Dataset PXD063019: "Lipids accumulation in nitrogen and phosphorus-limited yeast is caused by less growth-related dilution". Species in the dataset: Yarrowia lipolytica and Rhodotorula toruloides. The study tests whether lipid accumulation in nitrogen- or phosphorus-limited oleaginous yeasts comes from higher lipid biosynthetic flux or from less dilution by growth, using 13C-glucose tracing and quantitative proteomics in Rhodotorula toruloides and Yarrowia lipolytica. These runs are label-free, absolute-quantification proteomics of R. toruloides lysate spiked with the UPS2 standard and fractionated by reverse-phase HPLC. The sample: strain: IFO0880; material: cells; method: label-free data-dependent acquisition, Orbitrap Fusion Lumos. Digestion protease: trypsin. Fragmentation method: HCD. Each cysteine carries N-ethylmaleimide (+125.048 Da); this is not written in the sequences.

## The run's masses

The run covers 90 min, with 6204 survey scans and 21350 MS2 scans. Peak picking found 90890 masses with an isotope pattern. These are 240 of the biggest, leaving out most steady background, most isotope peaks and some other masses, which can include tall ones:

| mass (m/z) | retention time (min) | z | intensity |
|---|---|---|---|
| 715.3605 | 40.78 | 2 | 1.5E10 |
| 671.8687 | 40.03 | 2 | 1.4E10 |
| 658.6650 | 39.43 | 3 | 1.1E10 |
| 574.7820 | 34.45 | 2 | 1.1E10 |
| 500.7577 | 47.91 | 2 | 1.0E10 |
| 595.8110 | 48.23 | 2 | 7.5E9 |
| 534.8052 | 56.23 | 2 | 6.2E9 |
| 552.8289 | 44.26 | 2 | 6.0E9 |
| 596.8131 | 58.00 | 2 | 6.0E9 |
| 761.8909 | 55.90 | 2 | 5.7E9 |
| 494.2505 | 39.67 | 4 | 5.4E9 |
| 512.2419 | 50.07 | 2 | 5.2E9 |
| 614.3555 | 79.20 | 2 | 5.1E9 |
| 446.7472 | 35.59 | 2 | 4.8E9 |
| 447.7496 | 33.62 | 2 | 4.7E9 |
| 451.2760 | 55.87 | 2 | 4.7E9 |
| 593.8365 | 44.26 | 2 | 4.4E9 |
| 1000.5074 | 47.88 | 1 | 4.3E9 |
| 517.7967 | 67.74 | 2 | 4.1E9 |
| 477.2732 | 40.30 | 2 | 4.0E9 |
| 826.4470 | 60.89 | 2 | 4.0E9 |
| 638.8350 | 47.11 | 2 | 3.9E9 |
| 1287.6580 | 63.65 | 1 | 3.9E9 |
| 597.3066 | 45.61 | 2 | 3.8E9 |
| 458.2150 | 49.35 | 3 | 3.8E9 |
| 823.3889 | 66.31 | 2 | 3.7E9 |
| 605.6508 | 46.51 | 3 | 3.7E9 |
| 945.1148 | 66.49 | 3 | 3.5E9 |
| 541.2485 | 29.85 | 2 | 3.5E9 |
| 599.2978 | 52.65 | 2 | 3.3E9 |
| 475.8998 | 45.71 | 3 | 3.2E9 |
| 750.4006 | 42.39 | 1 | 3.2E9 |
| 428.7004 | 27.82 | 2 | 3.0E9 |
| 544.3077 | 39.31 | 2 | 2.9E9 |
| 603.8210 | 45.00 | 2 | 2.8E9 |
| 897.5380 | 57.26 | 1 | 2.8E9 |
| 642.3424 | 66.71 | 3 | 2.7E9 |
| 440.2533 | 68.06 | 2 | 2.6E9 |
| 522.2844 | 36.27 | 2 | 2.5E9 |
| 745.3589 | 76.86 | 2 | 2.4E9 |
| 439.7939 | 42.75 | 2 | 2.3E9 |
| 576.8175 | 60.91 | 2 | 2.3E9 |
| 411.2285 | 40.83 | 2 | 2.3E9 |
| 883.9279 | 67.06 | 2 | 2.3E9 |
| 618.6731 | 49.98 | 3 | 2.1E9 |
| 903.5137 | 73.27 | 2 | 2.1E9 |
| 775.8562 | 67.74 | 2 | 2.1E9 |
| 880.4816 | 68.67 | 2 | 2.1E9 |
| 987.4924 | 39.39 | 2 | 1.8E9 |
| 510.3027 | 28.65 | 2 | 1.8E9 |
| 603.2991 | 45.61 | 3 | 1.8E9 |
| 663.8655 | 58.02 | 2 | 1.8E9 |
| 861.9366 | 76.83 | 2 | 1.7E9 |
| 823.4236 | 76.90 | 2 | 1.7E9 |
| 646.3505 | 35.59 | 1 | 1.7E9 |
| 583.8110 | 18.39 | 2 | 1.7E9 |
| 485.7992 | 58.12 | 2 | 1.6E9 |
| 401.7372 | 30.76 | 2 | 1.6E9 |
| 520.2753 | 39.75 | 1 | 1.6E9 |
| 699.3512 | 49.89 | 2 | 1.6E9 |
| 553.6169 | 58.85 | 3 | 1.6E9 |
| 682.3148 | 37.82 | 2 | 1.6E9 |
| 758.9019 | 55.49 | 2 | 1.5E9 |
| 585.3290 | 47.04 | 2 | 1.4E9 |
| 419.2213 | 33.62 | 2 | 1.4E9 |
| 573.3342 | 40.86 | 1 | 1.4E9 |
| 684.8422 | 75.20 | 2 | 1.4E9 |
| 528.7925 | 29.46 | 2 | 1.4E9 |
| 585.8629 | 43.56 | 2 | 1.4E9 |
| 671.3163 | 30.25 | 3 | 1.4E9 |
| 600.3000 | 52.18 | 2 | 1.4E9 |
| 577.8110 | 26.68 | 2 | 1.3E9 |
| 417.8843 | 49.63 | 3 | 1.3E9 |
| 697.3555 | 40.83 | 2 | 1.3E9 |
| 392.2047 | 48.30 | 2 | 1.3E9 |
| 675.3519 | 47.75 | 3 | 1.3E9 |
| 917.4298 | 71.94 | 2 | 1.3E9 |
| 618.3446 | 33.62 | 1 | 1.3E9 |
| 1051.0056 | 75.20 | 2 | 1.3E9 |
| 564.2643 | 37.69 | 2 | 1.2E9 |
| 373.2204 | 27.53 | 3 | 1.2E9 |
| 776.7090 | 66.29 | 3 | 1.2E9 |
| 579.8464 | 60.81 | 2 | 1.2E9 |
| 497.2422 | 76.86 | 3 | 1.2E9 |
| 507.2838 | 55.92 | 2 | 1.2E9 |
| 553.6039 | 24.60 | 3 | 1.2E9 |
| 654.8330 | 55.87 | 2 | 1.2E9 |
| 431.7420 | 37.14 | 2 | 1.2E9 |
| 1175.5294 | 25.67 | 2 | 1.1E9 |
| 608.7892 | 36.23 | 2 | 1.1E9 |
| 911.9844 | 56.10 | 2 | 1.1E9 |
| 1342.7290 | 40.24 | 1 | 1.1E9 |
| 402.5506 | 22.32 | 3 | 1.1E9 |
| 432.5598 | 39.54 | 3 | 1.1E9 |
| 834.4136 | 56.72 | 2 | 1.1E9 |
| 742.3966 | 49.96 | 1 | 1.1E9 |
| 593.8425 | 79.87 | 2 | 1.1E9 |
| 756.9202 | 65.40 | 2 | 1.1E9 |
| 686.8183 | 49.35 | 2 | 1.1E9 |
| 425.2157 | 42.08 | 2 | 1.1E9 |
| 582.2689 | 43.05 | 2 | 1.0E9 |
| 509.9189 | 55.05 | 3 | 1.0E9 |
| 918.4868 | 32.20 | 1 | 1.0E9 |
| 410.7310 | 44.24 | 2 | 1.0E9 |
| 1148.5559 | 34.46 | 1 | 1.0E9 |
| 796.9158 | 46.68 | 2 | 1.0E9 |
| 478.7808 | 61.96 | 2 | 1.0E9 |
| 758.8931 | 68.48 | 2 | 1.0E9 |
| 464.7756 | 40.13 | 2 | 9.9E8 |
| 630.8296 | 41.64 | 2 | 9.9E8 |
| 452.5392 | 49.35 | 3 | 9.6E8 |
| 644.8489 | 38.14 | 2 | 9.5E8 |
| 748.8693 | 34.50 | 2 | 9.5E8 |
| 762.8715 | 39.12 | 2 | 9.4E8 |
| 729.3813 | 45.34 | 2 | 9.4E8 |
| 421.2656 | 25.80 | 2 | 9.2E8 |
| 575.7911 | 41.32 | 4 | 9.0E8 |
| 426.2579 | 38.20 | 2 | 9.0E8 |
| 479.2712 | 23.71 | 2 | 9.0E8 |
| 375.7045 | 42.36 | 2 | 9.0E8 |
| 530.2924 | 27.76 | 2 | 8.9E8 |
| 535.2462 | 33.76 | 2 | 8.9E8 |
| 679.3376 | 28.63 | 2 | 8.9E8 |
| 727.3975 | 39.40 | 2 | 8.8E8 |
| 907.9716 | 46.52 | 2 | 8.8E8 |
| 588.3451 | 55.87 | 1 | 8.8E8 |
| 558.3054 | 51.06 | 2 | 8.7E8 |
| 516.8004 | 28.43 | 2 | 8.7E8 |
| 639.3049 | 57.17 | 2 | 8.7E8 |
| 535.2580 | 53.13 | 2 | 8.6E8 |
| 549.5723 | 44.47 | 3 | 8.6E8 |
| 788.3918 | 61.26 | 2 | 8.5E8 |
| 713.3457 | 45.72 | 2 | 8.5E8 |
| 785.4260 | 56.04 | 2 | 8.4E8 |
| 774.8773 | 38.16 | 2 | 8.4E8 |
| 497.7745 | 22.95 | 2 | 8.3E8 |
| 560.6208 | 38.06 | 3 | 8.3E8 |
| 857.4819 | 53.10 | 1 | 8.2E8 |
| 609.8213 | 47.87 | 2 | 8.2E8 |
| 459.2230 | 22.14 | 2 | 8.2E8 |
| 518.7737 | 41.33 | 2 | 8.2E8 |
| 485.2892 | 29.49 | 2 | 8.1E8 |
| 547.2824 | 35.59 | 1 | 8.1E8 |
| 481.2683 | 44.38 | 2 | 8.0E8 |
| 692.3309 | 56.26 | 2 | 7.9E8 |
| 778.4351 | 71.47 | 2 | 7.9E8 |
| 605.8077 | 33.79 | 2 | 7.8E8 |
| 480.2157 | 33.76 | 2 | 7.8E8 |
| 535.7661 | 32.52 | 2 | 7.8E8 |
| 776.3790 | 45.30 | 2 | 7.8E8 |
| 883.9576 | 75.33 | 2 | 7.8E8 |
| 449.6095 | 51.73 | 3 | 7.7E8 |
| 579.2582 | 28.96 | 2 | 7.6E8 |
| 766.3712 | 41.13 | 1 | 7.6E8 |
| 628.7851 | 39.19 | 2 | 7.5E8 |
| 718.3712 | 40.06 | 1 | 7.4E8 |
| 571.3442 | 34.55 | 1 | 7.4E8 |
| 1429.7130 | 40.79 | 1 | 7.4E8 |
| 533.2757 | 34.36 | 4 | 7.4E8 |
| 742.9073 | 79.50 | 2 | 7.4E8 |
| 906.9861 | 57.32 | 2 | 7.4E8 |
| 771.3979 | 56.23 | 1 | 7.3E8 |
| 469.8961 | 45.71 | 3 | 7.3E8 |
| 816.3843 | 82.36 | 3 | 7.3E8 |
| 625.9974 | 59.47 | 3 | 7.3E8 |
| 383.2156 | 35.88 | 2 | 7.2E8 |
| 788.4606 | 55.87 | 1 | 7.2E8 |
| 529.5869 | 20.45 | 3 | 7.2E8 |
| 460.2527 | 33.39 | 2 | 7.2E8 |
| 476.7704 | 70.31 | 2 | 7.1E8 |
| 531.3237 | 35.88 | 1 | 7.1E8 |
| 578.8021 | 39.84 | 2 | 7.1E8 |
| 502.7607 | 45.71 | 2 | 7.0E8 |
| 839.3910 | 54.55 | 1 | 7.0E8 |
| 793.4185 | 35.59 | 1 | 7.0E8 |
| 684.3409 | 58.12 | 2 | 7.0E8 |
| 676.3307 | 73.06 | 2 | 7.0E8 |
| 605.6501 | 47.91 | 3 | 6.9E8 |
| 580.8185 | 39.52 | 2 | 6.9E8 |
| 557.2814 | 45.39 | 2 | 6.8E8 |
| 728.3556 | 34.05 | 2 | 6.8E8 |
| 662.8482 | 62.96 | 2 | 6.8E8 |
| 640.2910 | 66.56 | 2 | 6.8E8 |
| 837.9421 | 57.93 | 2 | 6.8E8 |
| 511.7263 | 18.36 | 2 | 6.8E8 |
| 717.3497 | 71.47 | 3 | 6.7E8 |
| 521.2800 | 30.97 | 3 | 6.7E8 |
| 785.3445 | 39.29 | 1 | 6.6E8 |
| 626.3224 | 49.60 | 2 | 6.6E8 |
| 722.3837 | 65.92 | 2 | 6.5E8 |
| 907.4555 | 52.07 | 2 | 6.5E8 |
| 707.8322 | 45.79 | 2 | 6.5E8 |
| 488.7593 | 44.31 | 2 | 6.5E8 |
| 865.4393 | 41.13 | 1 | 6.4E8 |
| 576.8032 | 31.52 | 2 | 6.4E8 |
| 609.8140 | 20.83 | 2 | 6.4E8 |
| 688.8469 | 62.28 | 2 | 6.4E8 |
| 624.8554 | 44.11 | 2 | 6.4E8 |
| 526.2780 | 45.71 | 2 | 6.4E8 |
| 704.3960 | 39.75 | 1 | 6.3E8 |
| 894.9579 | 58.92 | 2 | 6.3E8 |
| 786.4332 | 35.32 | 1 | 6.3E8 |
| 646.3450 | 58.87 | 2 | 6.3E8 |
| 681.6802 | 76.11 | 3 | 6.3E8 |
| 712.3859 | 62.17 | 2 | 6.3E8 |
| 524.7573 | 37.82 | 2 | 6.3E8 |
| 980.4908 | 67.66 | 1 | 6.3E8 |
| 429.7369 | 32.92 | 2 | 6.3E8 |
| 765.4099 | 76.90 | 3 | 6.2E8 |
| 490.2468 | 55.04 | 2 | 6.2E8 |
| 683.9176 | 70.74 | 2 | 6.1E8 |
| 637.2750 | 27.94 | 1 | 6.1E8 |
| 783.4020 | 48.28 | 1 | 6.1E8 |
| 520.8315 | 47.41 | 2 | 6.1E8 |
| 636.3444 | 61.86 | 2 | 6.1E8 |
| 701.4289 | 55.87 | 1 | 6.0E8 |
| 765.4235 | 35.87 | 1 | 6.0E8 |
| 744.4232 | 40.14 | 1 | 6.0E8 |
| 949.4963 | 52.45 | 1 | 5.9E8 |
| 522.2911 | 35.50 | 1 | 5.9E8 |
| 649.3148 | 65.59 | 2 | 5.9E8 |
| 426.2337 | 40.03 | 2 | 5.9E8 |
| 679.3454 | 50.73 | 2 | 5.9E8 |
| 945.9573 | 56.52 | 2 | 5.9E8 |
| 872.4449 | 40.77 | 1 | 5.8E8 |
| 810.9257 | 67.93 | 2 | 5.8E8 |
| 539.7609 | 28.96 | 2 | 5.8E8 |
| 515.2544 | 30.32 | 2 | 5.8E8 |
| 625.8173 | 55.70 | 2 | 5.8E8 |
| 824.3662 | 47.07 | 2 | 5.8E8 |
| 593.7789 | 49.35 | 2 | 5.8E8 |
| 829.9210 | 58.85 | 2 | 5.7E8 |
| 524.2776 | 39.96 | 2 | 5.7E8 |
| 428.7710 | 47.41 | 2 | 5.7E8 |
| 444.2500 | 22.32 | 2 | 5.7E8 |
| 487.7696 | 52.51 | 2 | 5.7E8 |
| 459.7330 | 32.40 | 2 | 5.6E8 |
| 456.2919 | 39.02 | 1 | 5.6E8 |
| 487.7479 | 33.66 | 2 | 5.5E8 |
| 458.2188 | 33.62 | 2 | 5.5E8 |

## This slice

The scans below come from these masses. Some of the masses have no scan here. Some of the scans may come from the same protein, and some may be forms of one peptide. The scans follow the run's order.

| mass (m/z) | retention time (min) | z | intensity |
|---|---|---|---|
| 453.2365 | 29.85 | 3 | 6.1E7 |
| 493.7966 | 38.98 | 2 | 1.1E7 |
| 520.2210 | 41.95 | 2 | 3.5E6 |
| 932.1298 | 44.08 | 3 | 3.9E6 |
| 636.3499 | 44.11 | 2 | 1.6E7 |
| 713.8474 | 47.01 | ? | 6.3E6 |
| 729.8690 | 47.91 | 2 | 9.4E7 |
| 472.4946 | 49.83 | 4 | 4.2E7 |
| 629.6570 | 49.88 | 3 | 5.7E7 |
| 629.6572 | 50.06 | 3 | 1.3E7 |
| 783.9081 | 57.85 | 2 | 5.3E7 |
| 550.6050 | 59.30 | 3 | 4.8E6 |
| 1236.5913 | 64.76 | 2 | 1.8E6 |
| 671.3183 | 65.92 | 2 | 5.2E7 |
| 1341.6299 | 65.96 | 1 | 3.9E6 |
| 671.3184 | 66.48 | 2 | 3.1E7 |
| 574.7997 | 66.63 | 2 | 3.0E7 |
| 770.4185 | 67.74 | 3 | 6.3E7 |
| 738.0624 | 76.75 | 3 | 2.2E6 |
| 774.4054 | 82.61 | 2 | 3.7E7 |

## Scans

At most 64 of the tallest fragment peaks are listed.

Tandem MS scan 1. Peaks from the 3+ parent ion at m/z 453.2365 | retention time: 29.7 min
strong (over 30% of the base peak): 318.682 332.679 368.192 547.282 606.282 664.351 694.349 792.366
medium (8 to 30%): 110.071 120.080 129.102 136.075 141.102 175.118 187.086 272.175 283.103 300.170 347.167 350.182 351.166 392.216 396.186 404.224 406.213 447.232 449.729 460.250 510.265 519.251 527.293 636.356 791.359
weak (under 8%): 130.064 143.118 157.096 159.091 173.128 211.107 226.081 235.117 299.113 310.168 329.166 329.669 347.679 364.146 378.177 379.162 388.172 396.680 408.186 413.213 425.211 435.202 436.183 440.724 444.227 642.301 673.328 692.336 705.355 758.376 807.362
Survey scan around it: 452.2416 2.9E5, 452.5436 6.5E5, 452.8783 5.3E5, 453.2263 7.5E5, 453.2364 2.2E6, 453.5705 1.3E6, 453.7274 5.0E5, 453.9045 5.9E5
Top candidate: LREQHFSLGDR (prob. 0.99)
From: 5'-3' exoribonuclease 1 (AAT19DRAFT_8917, A0A2T0AIM4)
Matched peaks: H immonium at 110.071, F immonium at 120.080, y(1) at 175.118, b(5)^2 at 332.679, y(3) at 347.167, y(6)^2 at 347.679, b(6)^2 at 406.213, b(7)-18^2 at 440.724, parent-18^3 at 447.232, b(7)^2 at 449.729, y(4) at 460.250, b(4)-17 at 510.265, b(4) at 527.293, y(5) at 547.282, a(5) at 636.356, b(5) at 664.351, y(6) at 694.349

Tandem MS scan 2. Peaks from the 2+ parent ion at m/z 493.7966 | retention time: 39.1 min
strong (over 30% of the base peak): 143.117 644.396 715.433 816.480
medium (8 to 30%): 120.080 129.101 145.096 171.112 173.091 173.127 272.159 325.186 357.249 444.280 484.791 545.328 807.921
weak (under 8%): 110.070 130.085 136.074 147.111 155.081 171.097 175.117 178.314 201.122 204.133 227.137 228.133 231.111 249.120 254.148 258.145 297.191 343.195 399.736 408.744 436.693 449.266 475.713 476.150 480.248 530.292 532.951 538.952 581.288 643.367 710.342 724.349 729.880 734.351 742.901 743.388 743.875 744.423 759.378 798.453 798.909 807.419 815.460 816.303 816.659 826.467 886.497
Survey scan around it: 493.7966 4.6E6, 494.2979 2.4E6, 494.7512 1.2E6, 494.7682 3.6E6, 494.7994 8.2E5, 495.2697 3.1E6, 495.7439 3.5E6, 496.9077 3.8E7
Top candidate: AVTAVTSPIK (prob. 0.99)
From: BY PROTMAP: gi|647397902|emb|CDR41309.1| RHTO0S06e00562g1_1 [Rhodosporidium toruloides] (FGENESH: predicted gene_2.20, A0A0K3C926)
Matched peaks: y(1)-18 at 129.101, y(1)-17 at 130.085, a(2) at 143.117, int(TA-28) at 145.096, y(1) at 147.111, int(TA-18) at 155.081, b(2) at 171.112, int(TA) at 173.091, int(VT-28) at 173.127, int(VT) at 201.122, b(3)-18 at 254.148, b(3) at 272.159, b(4)-18 at 325.186, b(4) at 343.195, y(3) at 357.249, y(8)-18^2 at 399.736, y(8)^2 at 408.744, y(4) at 444.280, parent-18^2 at 484.791, y(5) at 545.328, y(6) at 644.396, y(7) at 715.433, y(8) at 816.480

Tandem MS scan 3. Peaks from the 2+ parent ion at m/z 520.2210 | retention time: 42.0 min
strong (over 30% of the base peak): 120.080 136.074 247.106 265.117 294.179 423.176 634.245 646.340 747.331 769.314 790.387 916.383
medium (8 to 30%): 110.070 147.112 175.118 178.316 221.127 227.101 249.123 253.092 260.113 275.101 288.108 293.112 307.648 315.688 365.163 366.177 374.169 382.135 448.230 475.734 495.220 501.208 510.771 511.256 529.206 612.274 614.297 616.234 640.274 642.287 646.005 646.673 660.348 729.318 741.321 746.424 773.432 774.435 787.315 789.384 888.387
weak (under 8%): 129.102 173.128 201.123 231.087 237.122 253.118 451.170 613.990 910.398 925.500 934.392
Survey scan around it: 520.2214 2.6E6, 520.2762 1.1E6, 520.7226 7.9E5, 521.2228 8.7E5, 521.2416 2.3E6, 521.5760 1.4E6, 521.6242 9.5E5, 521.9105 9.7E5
Top candidate: EYLDHEFS (prob. 0.99)
From: 5'-3' exoribonuclease 1 (AAT19DRAFT_8917, A0A2T0AIM4)
Matched peaks: H immonium at 110.070, F immonium at 120.080, Y immonium at 136.074, int(DH) at 253.092, y(2) at 253.118, y(4)^2 at 260.113, a(2) at 265.117, b(2)-18 at 275.101, b(2) at 293.112, y(6)-18^2 at 365.163, int(LDH) at 366.177, y(6)^2 at 374.169, int(DHE) at 382.135, int(LDHE) at 495.220, y(4)-18 at 501.208, int(DHEF) at 529.206, y(5)-18 at 616.234, y(5) at 634.245, b(5)-18 at 640.274, y(6)-18 at 729.318, y(6) at 747.331, b(6)-18 at 769.314, y(7) at 910.398, b(7)-18 at 916.383, b(7) at 934.392

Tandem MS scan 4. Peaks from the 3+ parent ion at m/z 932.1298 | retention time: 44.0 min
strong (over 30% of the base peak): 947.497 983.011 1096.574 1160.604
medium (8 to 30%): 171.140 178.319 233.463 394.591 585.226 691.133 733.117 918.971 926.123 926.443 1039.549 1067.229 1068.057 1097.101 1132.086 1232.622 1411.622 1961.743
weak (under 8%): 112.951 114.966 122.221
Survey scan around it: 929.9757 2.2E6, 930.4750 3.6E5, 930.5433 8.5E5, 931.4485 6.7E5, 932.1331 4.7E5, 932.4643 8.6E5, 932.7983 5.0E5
Top candidate: EGSGGSGAGGLAGGSVAGGVASTRPGGSVQPPR (prob. 0.90)
From: Uncharacterized protein (FGENESH: predicted gene_6.70, A0A0K3CFG6)
Matched peaks: b(8)-18 at 585.226, y(20)^2 at 918.971, parent-18^3 at 926.123, parent-17^3 at 926.443, y(21)^2 at 947.497, y(22)^2 at 983.011, y(23)^2 at 1039.549, y(24)^2 at 1068.057, y(25)^2 at 1096.574, y(26)^2 at 1132.086, y(27)^2 at 1160.604, y(29)^2 at 1232.622

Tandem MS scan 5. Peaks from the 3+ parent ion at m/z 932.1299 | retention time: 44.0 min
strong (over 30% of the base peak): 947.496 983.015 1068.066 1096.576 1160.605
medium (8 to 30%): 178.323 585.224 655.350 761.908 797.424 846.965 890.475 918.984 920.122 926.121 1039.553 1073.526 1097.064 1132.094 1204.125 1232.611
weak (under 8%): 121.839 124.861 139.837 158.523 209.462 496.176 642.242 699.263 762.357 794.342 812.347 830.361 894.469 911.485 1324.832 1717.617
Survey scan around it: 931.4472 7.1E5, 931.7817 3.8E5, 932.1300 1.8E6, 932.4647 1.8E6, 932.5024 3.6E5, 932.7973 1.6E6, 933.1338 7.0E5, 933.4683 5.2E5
Same precursor as scan 4 and at about the same time. The peaks in common include scan 4's y(20)^2, y(21)^2, y(22)^2, y(23)^2, y(24)^2, y(25)^2, y(26)^2 and y(27)^2.
Top candidate: EGSGGSGAGGLAGGSVAGGVASTRPGGSVQPPR (prob. 0.90)
From: Uncharacterized protein (FGENESH: predicted gene_6.70, A0A0K3CFG6)
Matched peaks: b(8)-18 at 585.224, b(9)-18 at 642.242, y(13)^2 at 655.350, b(10)-18 at 699.263, y(16)^2 at 761.908, y(8) at 797.424, b(11)-18 at 812.347, b(11) at 830.361, y(18)^2 at 846.965, y(19)^2 at 890.475, y(9) at 894.469, y(20)^2 at 918.984, parent-18^3 at 926.121, y(21)^2 at 947.496, y(22)^2 at 983.015, y(23)^2 at 1039.553, y(24)^2 at 1068.066, y(25)^2 at 1096.576, y(26)^2 at 1132.094, y(27)^2 at 1160.605, y(28)^2 at 1204.125

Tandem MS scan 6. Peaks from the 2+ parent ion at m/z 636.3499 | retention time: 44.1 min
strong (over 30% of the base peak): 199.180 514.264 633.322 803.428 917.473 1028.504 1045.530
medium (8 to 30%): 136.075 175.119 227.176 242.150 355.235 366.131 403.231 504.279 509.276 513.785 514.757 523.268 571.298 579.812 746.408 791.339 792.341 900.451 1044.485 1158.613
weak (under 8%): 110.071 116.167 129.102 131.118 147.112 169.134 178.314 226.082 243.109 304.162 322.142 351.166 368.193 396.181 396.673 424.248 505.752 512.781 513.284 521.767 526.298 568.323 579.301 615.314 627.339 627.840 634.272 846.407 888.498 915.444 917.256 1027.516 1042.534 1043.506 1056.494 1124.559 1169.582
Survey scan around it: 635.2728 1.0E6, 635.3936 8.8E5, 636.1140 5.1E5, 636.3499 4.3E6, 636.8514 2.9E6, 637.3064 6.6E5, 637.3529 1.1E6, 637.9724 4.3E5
Top candidate: ILQNGLETVER (prob. 0.99)
From: DNA polymerase epsilon catalytic subunit (Rt10032_c12g4853, A0A511KLT0)
Matched peaks: y(1) at 175.119, a(2) at 199.180, b(2) at 227.176, int(LQ) at 242.150, int(QN) at 243.109, y(2) at 304.162, b(3) at 355.235, y(3) at 403.231, y(4) at 504.279, b(5)-17 at 509.276, y(9)-18^2 at 514.264, y(9)-17^2 at 514.757, y(9)^2 at 523.268, b(5) at 526.298, y(10)-17^2 at 571.298, y(10)^2 at 579.812, y(5)-18 at 615.314, parent-17^2 at 627.840, y(5) at 633.322, y(6) at 746.408, y(7) at 803.428, y(8)-17 at 900.451, y(8) at 917.473, y(9)-18 at 1027.516, y(9)-17 at 1028.504, y(9) at 1045.530, y(10) at 1158.613

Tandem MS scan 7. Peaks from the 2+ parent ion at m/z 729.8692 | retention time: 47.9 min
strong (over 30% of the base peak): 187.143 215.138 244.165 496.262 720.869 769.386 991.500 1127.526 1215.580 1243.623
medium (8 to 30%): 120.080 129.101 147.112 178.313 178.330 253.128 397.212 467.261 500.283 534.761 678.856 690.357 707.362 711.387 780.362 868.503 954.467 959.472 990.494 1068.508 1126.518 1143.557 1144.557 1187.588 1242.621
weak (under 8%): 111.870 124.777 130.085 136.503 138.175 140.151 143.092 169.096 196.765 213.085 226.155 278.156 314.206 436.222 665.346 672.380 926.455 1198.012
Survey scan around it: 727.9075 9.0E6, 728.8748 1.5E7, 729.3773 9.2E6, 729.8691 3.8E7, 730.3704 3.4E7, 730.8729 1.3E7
Top candidate: unknown

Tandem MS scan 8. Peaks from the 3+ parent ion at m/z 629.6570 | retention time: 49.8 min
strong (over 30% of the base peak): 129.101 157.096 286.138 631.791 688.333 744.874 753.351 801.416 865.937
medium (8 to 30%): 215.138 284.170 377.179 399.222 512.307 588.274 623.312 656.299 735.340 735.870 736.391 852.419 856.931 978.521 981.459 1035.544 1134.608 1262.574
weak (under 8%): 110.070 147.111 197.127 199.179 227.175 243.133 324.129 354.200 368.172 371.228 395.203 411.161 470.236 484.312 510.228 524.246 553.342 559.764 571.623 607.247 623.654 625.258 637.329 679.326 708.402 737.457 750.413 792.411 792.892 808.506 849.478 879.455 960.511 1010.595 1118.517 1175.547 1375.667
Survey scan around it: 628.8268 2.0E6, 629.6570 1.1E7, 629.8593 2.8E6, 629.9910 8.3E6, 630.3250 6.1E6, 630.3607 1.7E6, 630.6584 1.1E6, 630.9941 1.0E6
Top candidate: GVEIILSGHEVPGEGEHK (prob. 0.99)
From: 5'-3' exoribonuclease 1 (AAT19DRAFT_8917, A0A2T0AIM4)
Matched peaks: H immonium at 110.070, a(2) at 129.101, y(1) at 147.111, b(2) at 157.096, int(VP) at 197.127, int(II-28) at 199.179, int(EI-28) at 215.138, int(II) at 227.175, int(EI) at 243.133, y(2) at 284.170, b(3) at 286.138, int(GHE) at 324.129, y(7)-18^2 at 368.172, a(4) at 371.228, y(7)^2 at 377.179, y(3)-18 at 395.203, b(4) at 399.222, int(SGHE) at 411.161, y(4) at 470.236, a(5) at 484.312, b(5) at 512.307, y(10)^2 at 559.764, y(11)^2 at 588.274, int(PGEGEH) at 607.247, parent-18^3 at 623.654, y(12)^2 at 631.791, y(6) at 656.299, y(13)-18^2 at 679.326, y(13)^2 at 688.333, y(7)-18 at 735.340, y(14)-18^2 at 735.870, y(14)^2 at 744.874, y(7) at 753.351, y(15)-18^2 at 792.411, y(15)^2 at 801.416, y(8) at 852.419, y(16)-18^2 at 856.931, y(16)^2 at 865.937, y(9) at 981.459, b(10) at 1035.544, y(10) at 1118.517, b(11) at 1134.608, y(11) at 1175.547, y(12) at 1262.574, y(13) at 1375.667

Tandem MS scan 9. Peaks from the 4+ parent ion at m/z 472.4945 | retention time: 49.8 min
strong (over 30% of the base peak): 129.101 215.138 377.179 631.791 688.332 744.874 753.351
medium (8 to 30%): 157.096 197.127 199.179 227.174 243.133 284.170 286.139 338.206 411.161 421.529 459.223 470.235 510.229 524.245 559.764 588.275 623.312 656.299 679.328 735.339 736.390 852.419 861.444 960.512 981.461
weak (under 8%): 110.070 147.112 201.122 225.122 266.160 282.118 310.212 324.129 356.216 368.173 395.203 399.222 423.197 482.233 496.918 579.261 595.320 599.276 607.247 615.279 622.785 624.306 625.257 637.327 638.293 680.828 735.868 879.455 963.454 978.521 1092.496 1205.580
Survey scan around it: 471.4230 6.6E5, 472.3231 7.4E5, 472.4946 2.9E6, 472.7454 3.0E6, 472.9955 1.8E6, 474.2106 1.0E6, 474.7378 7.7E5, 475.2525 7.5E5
The same neutral mass as scan 8, at another charge and at about the same time. The peaks in common include that scan's y(7)^2, y(8), y(9), y(10)^2, y(11)^2, y(12)^2, y(13)^2 and y(14)^2.
Top candidate: GVEIILSGHEVPGEGEHK (prob. 0.99)
From: 5'-3' exoribonuclease 1 (AAT19DRAFT_8917, A0A2T0AIM4)
Matched peaks: H immonium at 110.070, a(2) at 129.101, y(1) at 147.112, b(2) at 157.096, int(VP) at 197.127, int(II-28) at 199.179, int(LS) at 201.122, int(EI-28) at 215.138, int(EI-18) at 225.122, int(II) at 227.174, int(EI) at 243.133, y(2)-18 at 266.160, int(SGH) at 282.118, y(2) at 284.170, b(3) at 286.139, int(GHE) at 324.129, int(EII-18) at 338.206, int(EII) at 356.216, y(7)-18^2 at 368.173, y(7)^2 at 377.179, y(3)-18 at 395.203, b(4) at 399.222, int(SGHE) at 411.161, y(12)^3 at 421.529, int(GHEV) at 423.197, y(13)^3 at 459.223, y(4) at 470.235, y(9)-18^2 at 482.233, y(14)^3 at 496.918, y(10)^2 at 559.764, y(11)^2 at 588.275, y(5) at 599.276, int(PGEGEH) at 607.247, y(12)-18^2 at 622.785, y(12)^2 at 631.791, y(6)-18 at 638.293, y(6) at 656.299, y(13)-18^2 at 679.328, y(13)^2 at 688.332, y(7)-18 at 735.339, y(14)-18^2 at 735.868, y(14)^2 at 744.874, y(7) at 753.351, y(8) at 852.419, y(9)-18 at 963.454, y(9) at 981.461

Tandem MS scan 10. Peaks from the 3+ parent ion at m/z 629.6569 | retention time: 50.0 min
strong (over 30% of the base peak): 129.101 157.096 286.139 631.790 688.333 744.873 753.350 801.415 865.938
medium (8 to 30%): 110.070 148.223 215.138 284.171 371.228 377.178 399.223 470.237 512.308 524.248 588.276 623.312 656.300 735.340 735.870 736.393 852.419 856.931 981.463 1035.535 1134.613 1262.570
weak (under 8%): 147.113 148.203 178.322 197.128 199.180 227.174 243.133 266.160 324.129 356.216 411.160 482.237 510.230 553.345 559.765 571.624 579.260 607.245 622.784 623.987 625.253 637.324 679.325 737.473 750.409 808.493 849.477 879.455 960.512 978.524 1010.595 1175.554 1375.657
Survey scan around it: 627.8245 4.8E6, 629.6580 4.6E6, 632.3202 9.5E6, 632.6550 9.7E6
The same neutral mass as scan 9, at another charge and at about the same time. The peaks in common include scan 9's y(7)^2, y(8), y(9), y(10)^2, y(11)^2, y(12)^2, y(13)^2 and y(14)^2.
Top candidate: GVEIILSGHEVPGEGEHK (prob. 0.99)
From: 5'-3' exoribonuclease 1 (AAT19DRAFT_8917, A0A2T0AIM4)
Matched peaks: H immonium at 110.070, a(2) at 129.101, y(1) at 147.113, b(2) at 157.096, int(VP) at 197.128, int(II-28) at 199.180, int(EI-28) at 215.138, int(II) at 227.174, int(EI) at 243.133, y(2)-18 at 266.160, y(2) at 284.171, b(3) at 286.139, int(GHE) at 324.129, int(EII) at 356.216, a(4) at 371.228, y(7)^2 at 377.178, b(4) at 399.223, int(SGHE) at 411.160, y(4) at 470.237, b(5) at 512.308, y(10)^2 at 559.765, y(11)^2 at 588.276, int(PGEGEH) at 607.245, y(12)-18^2 at 622.784, parent-17^3 at 623.987, y(12)^2 at 631.790, y(6) at 656.300, y(13)-18^2 at 679.325, y(13)^2 at 688.333, y(7)-18 at 735.340, y(14)-18^2 at 735.870, y(14)^2 at 744.873, y(7) at 753.350, y(15)^2 at 801.415, y(8) at 852.419, y(16)-18^2 at 856.931, y(16)^2 at 865.938, y(9) at 981.463, b(10) at 1035.535, b(11) at 1134.613, y(11) at 1175.554, y(12) at 1262.570, y(13) at 1375.657

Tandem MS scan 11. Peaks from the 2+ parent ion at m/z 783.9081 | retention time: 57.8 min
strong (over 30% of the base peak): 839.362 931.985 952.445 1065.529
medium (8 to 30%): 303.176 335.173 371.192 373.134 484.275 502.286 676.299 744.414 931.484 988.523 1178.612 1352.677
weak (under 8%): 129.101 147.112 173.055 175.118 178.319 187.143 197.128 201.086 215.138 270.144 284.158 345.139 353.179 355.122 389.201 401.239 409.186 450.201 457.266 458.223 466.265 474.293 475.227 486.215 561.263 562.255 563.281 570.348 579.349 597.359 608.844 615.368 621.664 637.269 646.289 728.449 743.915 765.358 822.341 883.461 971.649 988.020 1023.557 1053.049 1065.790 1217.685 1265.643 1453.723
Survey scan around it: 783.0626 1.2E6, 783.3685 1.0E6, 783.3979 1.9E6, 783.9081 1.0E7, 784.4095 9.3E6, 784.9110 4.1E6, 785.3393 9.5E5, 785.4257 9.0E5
Top candidate: ITSSLLLYNSGDQR (prob. 0.99)
From: 5'-3' exoribonuclease 1 (AAT19DRAFT_8917, A0A2T0AIM4)
Matched peaks: int(GD) at 173.055, y(1) at 175.118, a(2) at 187.143, b(2)-18 at 197.128, b(2) at 215.138, b(3)-18 at 284.158, y(2) at 303.176, b(4)-18 at 371.192, b(4) at 389.201, int(SSLL) at 401.239, a(5) at 474.293, y(4) at 475.227, b(5)-18 at 484.275, b(5) at 502.286, y(5) at 562.255, b(6)-18 at 597.359, b(6) at 615.368, y(6) at 676.299, b(7) at 728.449, y(7)-17 at 822.341, y(7) at 839.362, y(8) at 952.445, b(9)-17 at 988.523, y(9) at 1065.529, y(10) at 1178.612, y(11) at 1265.643, y(12) at 1352.677, y(13) at 1453.723

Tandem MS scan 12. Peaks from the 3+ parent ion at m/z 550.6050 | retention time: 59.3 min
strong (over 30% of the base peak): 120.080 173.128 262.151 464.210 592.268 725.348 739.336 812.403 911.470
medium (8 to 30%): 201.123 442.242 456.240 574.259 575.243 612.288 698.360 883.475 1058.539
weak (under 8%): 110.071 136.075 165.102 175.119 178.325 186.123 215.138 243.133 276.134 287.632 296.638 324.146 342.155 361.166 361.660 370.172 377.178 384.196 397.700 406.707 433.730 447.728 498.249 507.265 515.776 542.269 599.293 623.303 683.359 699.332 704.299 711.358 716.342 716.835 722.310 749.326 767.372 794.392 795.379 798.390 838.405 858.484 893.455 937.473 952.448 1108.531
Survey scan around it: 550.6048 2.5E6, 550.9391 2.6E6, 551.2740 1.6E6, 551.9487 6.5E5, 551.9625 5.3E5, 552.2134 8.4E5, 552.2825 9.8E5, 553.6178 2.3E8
Top candidate: SLGFHGVNVFQSDSR (prob. 0.99)
From: 5'-3' exoribonuclease 1 (AAT19DRAFT_8917, A0A2T0AIM4)
Matched peaks: H immonium at 110.071, F immonium at 120.080, a(2) at 173.128, y(1) at 175.119, b(2) at 201.123, y(2) at 262.151, int(FQ) at 276.134, y(5)-18^2 at 287.632, y(5)^2 at 296.638, int(GFH) at 342.155, y(6)-18^2 at 361.166, y(6)-17^2 at 361.660, y(6)^2 at 370.172, y(3) at 377.178, b(8)-18^2 at 397.700, b(8)^2 at 406.707, b(9)-17^2 at 447.728, b(9)^2 at 456.240, y(4) at 464.210, b(5) at 542.269, y(5)-18 at 574.259, y(5)-17 at 575.243, y(5) at 592.268, b(6) at 599.293, y(11)^2 at 623.303, b(7) at 698.360, y(13)-18^2 at 716.342, y(13)-17^2 at 716.835, y(6)-17 at 722.310, y(13)^2 at 725.348, y(6) at 739.336, b(8)-18 at 794.392, b(8)-17 at 795.379, b(8) at 812.403, y(7) at 838.405, a(9) at 883.475, b(9)-18 at 893.455, b(9) at 911.470, y(8) at 952.448, b(10) at 1058.539, y(10) at 1108.531

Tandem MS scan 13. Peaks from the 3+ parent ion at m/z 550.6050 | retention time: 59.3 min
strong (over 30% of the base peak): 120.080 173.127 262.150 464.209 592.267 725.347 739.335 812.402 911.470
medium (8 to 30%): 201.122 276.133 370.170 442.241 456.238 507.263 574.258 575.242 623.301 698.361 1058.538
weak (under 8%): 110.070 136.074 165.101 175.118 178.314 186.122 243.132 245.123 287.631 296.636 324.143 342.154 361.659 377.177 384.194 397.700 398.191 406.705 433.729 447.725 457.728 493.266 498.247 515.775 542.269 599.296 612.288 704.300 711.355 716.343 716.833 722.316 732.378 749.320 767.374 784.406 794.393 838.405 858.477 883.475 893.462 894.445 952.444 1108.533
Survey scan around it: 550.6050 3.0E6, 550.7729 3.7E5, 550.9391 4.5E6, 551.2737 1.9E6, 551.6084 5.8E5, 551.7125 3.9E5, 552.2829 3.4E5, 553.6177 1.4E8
Same precursor as scan 12 and at about the same time. The peaks in common include scan 12's y(5)^2, y(6), y(6)^2, y(7), y(8), y(10), y(11)^2 and y(13)^2.
Top candidate: SLGFHGVNVFQSDSR (prob. 0.99)
From: 5'-3' exoribonuclease 1 (AAT19DRAFT_8917, A0A2T0AIM4)
Matched peaks: H immonium at 110.070, F immonium at 120.080, a(2) at 173.127, y(1) at 175.118, b(2) at 201.122, y(2)-17 at 245.123, y(2) at 262.150, int(FQ) at 276.133, y(5)-18^2 at 287.631, y(5)^2 at 296.636, int(GFH) at 342.154, y(6)-17^2 at 361.659, y(6)^2 at 370.170, y(3) at 377.177, b(8)-18^2 at 397.700, b(8)-17^2 at 398.191, b(8)^2 at 406.705, b(9)-17^2 at 447.725, b(9)^2 at 456.238, y(4) at 464.209, b(5) at 542.269, y(5)-18 at 574.258, y(5)-17 at 575.242, y(5) at 592.267, b(6) at 599.296, y(11)^2 at 623.301, b(7) at 698.361, y(13)-18^2 at 716.343, y(13)-17^2 at 716.833, y(13)^2 at 725.347, y(6) at 739.335, a(8) at 784.406, b(8)-18 at 794.393, b(8) at 812.402, y(7) at 838.405, a(9) at 883.475, b(9)-18 at 893.462, b(9)-17 at 894.445, b(9) at 911.470, y(8) at 952.444, b(10) at 1058.538, y(10) at 1108.533

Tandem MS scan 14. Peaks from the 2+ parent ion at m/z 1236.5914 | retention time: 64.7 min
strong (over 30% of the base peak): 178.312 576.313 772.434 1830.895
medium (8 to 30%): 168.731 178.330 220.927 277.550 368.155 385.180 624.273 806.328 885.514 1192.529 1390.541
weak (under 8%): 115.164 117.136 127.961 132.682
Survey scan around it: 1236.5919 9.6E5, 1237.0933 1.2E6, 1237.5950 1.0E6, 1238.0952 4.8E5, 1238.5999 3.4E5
Top candidate: EQQQQPQQQDDAYLPVPQGFK (prob. 0.60)
From: Proteophosphoglycan ppg4 (FGENESH: predicted gene_3.564, A0A0K3CCA3), if the peptide is right
Matched peaks: b(3)-18 at 368.155, int(QQQ) at 385.180, y(5) at 576.313, b(5)-18 at 624.273, y(7) at 772.434, y(8) at 885.514, y(16) at 1830.895

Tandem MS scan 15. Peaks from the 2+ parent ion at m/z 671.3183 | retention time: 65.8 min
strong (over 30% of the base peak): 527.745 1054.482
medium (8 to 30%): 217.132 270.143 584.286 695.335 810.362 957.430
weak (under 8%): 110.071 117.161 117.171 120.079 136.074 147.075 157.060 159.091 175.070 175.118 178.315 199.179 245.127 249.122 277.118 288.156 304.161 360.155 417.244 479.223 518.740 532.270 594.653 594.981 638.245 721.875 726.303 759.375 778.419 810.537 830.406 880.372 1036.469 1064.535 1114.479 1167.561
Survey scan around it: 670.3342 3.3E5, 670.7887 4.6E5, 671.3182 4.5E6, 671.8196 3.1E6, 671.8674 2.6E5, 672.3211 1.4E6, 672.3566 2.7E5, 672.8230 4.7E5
Top candidate: SSLPFDYDLER (prob. 0.99)
From: 5'-3' exoribonuclease 1 (AAT19DRAFT_8917, A0A2T0AIM4)
Matched peaks: F immonium at 120.079, Y immonium at 136.074, a(2) at 147.075, b(2)-18 at 157.060, b(2) at 175.070, y(1) at 175.118, int(PF-28) at 217.132, int(PF) at 245.127, b(3)-18 at 270.143, b(3) at 288.156, y(2) at 304.161, int(PFD) at 360.155, y(3) at 417.244, y(7)^2 at 479.223, y(8)-18^2 at 518.740, y(8)^2 at 527.745, b(5) at 532.270, y(9)^2 at 584.286, int(PFDYD) at 638.245, y(5) at 695.335, b(7) at 810.362, y(7) at 957.430, y(8)-18 at 1036.469, y(8) at 1054.482, y(9) at 1167.561

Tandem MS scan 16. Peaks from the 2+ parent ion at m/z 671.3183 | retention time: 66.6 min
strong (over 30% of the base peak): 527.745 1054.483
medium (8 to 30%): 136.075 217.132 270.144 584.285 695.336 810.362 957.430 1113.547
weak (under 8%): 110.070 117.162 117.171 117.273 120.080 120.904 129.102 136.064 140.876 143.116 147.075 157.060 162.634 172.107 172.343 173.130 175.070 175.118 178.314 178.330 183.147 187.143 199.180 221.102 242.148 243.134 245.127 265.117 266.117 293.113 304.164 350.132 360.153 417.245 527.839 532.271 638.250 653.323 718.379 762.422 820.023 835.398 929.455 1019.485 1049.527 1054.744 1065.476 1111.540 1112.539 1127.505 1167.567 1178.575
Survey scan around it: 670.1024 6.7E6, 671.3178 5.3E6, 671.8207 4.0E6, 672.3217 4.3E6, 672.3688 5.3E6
The same precursor as scan 15. Recurring here: scan 15's y(2), y(3), y(5), y(7), y(8), y(8)^2, y(9) and y(9)^2.
Top candidate: SSLPFDYDLER (prob. 0.99)
From: 5'-3' exoribonuclease 1 (AAT19DRAFT_8917, A0A2T0AIM4)
Matched peaks: F immonium at 120.080, Y immonium at 136.075, a(2) at 147.075, b(2)-18 at 157.060, b(2) at 175.070, y(1) at 175.118, int(PF-28) at 217.132, int(LE) at 243.134, int(PF) at 245.127, b(3)-18 at 270.144, y(2) at 304.164, int(PFD) at 360.153, y(3) at 417.245, y(8)^2 at 527.745, b(5) at 532.271, y(9)^2 at 584.285, y(5) at 695.336, b(7) at 810.362, y(7) at 957.430, y(8) at 1054.483, y(9) at 1167.567

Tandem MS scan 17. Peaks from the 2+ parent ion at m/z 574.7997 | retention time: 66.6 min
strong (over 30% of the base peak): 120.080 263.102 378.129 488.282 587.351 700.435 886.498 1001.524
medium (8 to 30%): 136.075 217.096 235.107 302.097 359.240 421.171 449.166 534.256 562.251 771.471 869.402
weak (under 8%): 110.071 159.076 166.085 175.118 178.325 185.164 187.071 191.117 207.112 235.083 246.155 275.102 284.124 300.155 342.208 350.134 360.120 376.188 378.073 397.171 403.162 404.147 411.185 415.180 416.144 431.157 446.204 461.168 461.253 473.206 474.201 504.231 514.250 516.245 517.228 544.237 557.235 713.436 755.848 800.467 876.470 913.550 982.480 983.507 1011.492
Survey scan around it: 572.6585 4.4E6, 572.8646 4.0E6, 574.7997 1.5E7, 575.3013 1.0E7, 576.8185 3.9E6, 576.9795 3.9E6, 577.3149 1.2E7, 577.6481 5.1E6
Top candidate: FDDALVELAR (prob. 0.99)
From: 5'-3' exoribonuclease 1 (AAT19DRAFT_8917, A0A2T0AIM4)
Matched peaks: F immonium at 120.080, int(DA-28) at 159.076, y(1) at 175.118, int(DA) at 187.071, a(2) at 235.107, y(2) at 246.155, b(2) at 263.102, int(DAL) at 300.155, int(DDA) at 302.097, a(3) at 350.134, y(3) at 359.240, b(3)-18 at 360.120, b(3) at 378.129, int(DDAL) at 415.180, a(4) at 421.171, b(4)-18 at 431.157, b(4) at 449.166, y(4) at 488.282, a(5) at 534.256, b(5)-18 at 544.237, b(5) at 562.251, y(5) at 587.351, y(6) at 700.435, y(7) at 771.471, y(8) at 886.498, y(9)-18 at 983.507, y(9) at 1001.524

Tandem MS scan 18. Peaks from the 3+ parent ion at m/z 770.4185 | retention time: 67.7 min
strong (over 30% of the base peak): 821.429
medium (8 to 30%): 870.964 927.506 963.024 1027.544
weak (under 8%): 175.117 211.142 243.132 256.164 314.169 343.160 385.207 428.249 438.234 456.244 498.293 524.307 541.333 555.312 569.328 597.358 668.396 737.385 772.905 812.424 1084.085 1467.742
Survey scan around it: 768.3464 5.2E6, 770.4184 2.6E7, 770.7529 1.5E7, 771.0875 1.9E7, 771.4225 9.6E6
Top candidate: AALEALVPASSLSSPSARPLTDR (prob. 0.85)
From: Phosphoribosylaminoimidazole carboxylase (AAT19DRAFT_12132, A0A2T0AFF2)
Matched peaks: y(1) at 175.117, int(PL) at 211.142, int(LE) at 243.132, b(3) at 256.164, int(ALE) at 314.169, int(PASS) at 343.160, b(4) at 385.207, a(5) at 428.249, b(5)-18 at 438.234, b(5) at 456.244, a(6) at 541.333, b(6) at 569.328, b(7) at 668.396, y(14)^2 at 737.385, y(15)^2 at 772.905, y(16)-18^2 at 812.424, y(16)^2 at 821.429, y(17)^2 at 870.964, y(18)^2 at 927.506, y(19)^2 at 963.024, y(20)^2 at 1027.544, y(21)^2 at 1084.085

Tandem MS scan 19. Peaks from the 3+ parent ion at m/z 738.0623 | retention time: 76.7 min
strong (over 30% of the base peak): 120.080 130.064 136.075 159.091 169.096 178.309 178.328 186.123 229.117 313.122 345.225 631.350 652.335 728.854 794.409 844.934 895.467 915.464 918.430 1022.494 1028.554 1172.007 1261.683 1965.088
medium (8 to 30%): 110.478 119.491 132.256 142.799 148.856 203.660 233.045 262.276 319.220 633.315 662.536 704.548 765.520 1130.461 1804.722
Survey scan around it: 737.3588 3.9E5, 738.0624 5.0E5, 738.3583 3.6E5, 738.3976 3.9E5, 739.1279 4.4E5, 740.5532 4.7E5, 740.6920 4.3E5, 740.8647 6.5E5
Top candidate: not identified

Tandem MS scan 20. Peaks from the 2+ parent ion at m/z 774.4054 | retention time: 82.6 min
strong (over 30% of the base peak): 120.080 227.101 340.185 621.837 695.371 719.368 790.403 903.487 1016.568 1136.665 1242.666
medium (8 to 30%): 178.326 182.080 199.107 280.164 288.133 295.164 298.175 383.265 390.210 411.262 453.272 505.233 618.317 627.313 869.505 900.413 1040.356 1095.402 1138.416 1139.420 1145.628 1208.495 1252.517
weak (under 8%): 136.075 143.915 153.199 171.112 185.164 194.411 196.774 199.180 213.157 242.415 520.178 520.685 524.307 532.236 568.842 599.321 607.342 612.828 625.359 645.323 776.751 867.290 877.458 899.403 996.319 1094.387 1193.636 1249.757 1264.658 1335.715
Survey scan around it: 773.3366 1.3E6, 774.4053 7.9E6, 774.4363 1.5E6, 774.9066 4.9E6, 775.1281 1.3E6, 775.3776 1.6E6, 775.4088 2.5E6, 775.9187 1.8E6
Top candidate: ASFPEIIATLDTNR (prob. 0.99)
From: 5'-3' exoribonuclease 1 (AAT19DRAFT_8917, A0A2T0AIM4)
Matched peaks: F immonium at 120.080, int(PE-28) at 199.107, int(PE) at 227.101, b(3)-18 at 288.133, int(PEI) at 340.185, y(3) at 390.210, int(PEII) at 453.272, y(4) at 505.233, int(PEIIA) at 524.307, b(5) at 532.236, y(11)-18^2 at 612.828, y(5) at 618.317, y(11)^2 at 621.837, b(6)-18 at 627.313, b(6) at 645.323, y(12)^2 at 695.371, y(6) at 719.368, y(7) at 790.403, y(8) at 903.487, y(9) at 1016.568, y(11) at 1242.666

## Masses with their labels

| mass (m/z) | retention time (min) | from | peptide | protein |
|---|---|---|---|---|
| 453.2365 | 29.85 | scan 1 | LREQHFSLGDR | 5'-3' exoribonuclease 1 (A0A2T0AIM4) |
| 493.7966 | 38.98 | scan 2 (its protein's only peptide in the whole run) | AVTAVTSPIK | BY PROTMAP: gi|647397902|emb|CDR41309.1| RHTO0S06e00562g1_1 [Rhodosporidium toruloides] (A0A0K3C926) (rests on one peptide) |
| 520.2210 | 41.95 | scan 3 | EYLDHEFS | 5'-3' exoribonuclease 1 (A0A2T0AIM4) |
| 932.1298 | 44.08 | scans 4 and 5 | EGSGGSGAGGLAGGSVAGGVASTRPGGSVQPPR | Uncharacterized protein (A0A0K3CFG6) |
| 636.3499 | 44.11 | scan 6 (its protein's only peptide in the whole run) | ILQNGLETVER | DNA polymerase epsilon catalytic subunit (A0A511KLT0) (rests on one peptide) |
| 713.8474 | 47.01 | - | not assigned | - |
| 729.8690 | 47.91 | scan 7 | not assigned | - |
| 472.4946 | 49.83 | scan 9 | GVEIILSGHEVPGEGEHK | 5'-3' exoribonuclease 1 (A0A2T0AIM4) |
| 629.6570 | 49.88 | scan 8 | GVEIILSGHEVPGEGEHK | 5'-3' exoribonuclease 1 (A0A2T0AIM4) |
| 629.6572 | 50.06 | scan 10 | GVEIILSGHEVPGEGEHK | 5'-3' exoribonuclease 1 (A0A2T0AIM4) |
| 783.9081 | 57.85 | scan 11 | ITSSLLLYNSGDQR | 5'-3' exoribonuclease 1 (A0A2T0AIM4) |
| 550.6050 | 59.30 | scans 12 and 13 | SLGFHGVNVFQSDSR | 5'-3' exoribonuclease 1 (A0A2T0AIM4) |
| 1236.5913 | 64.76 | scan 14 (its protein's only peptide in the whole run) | EQQQQPQQQDDAYLPVPQGFK (uncertain) | Proteophosphoglycan ppg4 (A0A0K3CCA3), if the peptide is right (rests on one peptide) |
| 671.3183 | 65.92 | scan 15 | SSLPFDYDLER | 5'-3' exoribonuclease 1 (A0A2T0AIM4) |
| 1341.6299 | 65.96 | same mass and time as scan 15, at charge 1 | SSLPFDYDLER | 5'-3' exoribonuclease 1 (A0A2T0AIM4) |
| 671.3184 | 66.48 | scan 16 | SSLPFDYDLER | 5'-3' exoribonuclease 1 (A0A2T0AIM4) |
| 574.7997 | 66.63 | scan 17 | FDDALVELAR | 5'-3' exoribonuclease 1 (A0A2T0AIM4) |
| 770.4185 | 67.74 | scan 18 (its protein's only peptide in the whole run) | AALEALVPASSLSSPSARPLTDR | Phosphoribosylaminoimidazole carboxylase (A0A2T0AFF2) (rests on one peptide) |
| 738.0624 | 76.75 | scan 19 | not assigned | - |
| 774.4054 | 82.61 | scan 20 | ASFPEIIATLDTNR | 5'-3' exoribonuclease 1 (A0A2T0AIM4) |

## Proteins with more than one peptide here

- Scans 1, 3, 8, 9, 10, 11, 12, 13, 15, 16, 17 and 20: 8 peptides of 5'-3' exoribonuclease 1 (AAT19DRAFT_8917, A0A2T0AIM4). These scans cover residues 128-145, 222-229, 233-243, 426-435, 789-803, 1033-1046, 1088-1101 and 1192-1202 of its 1489 residues.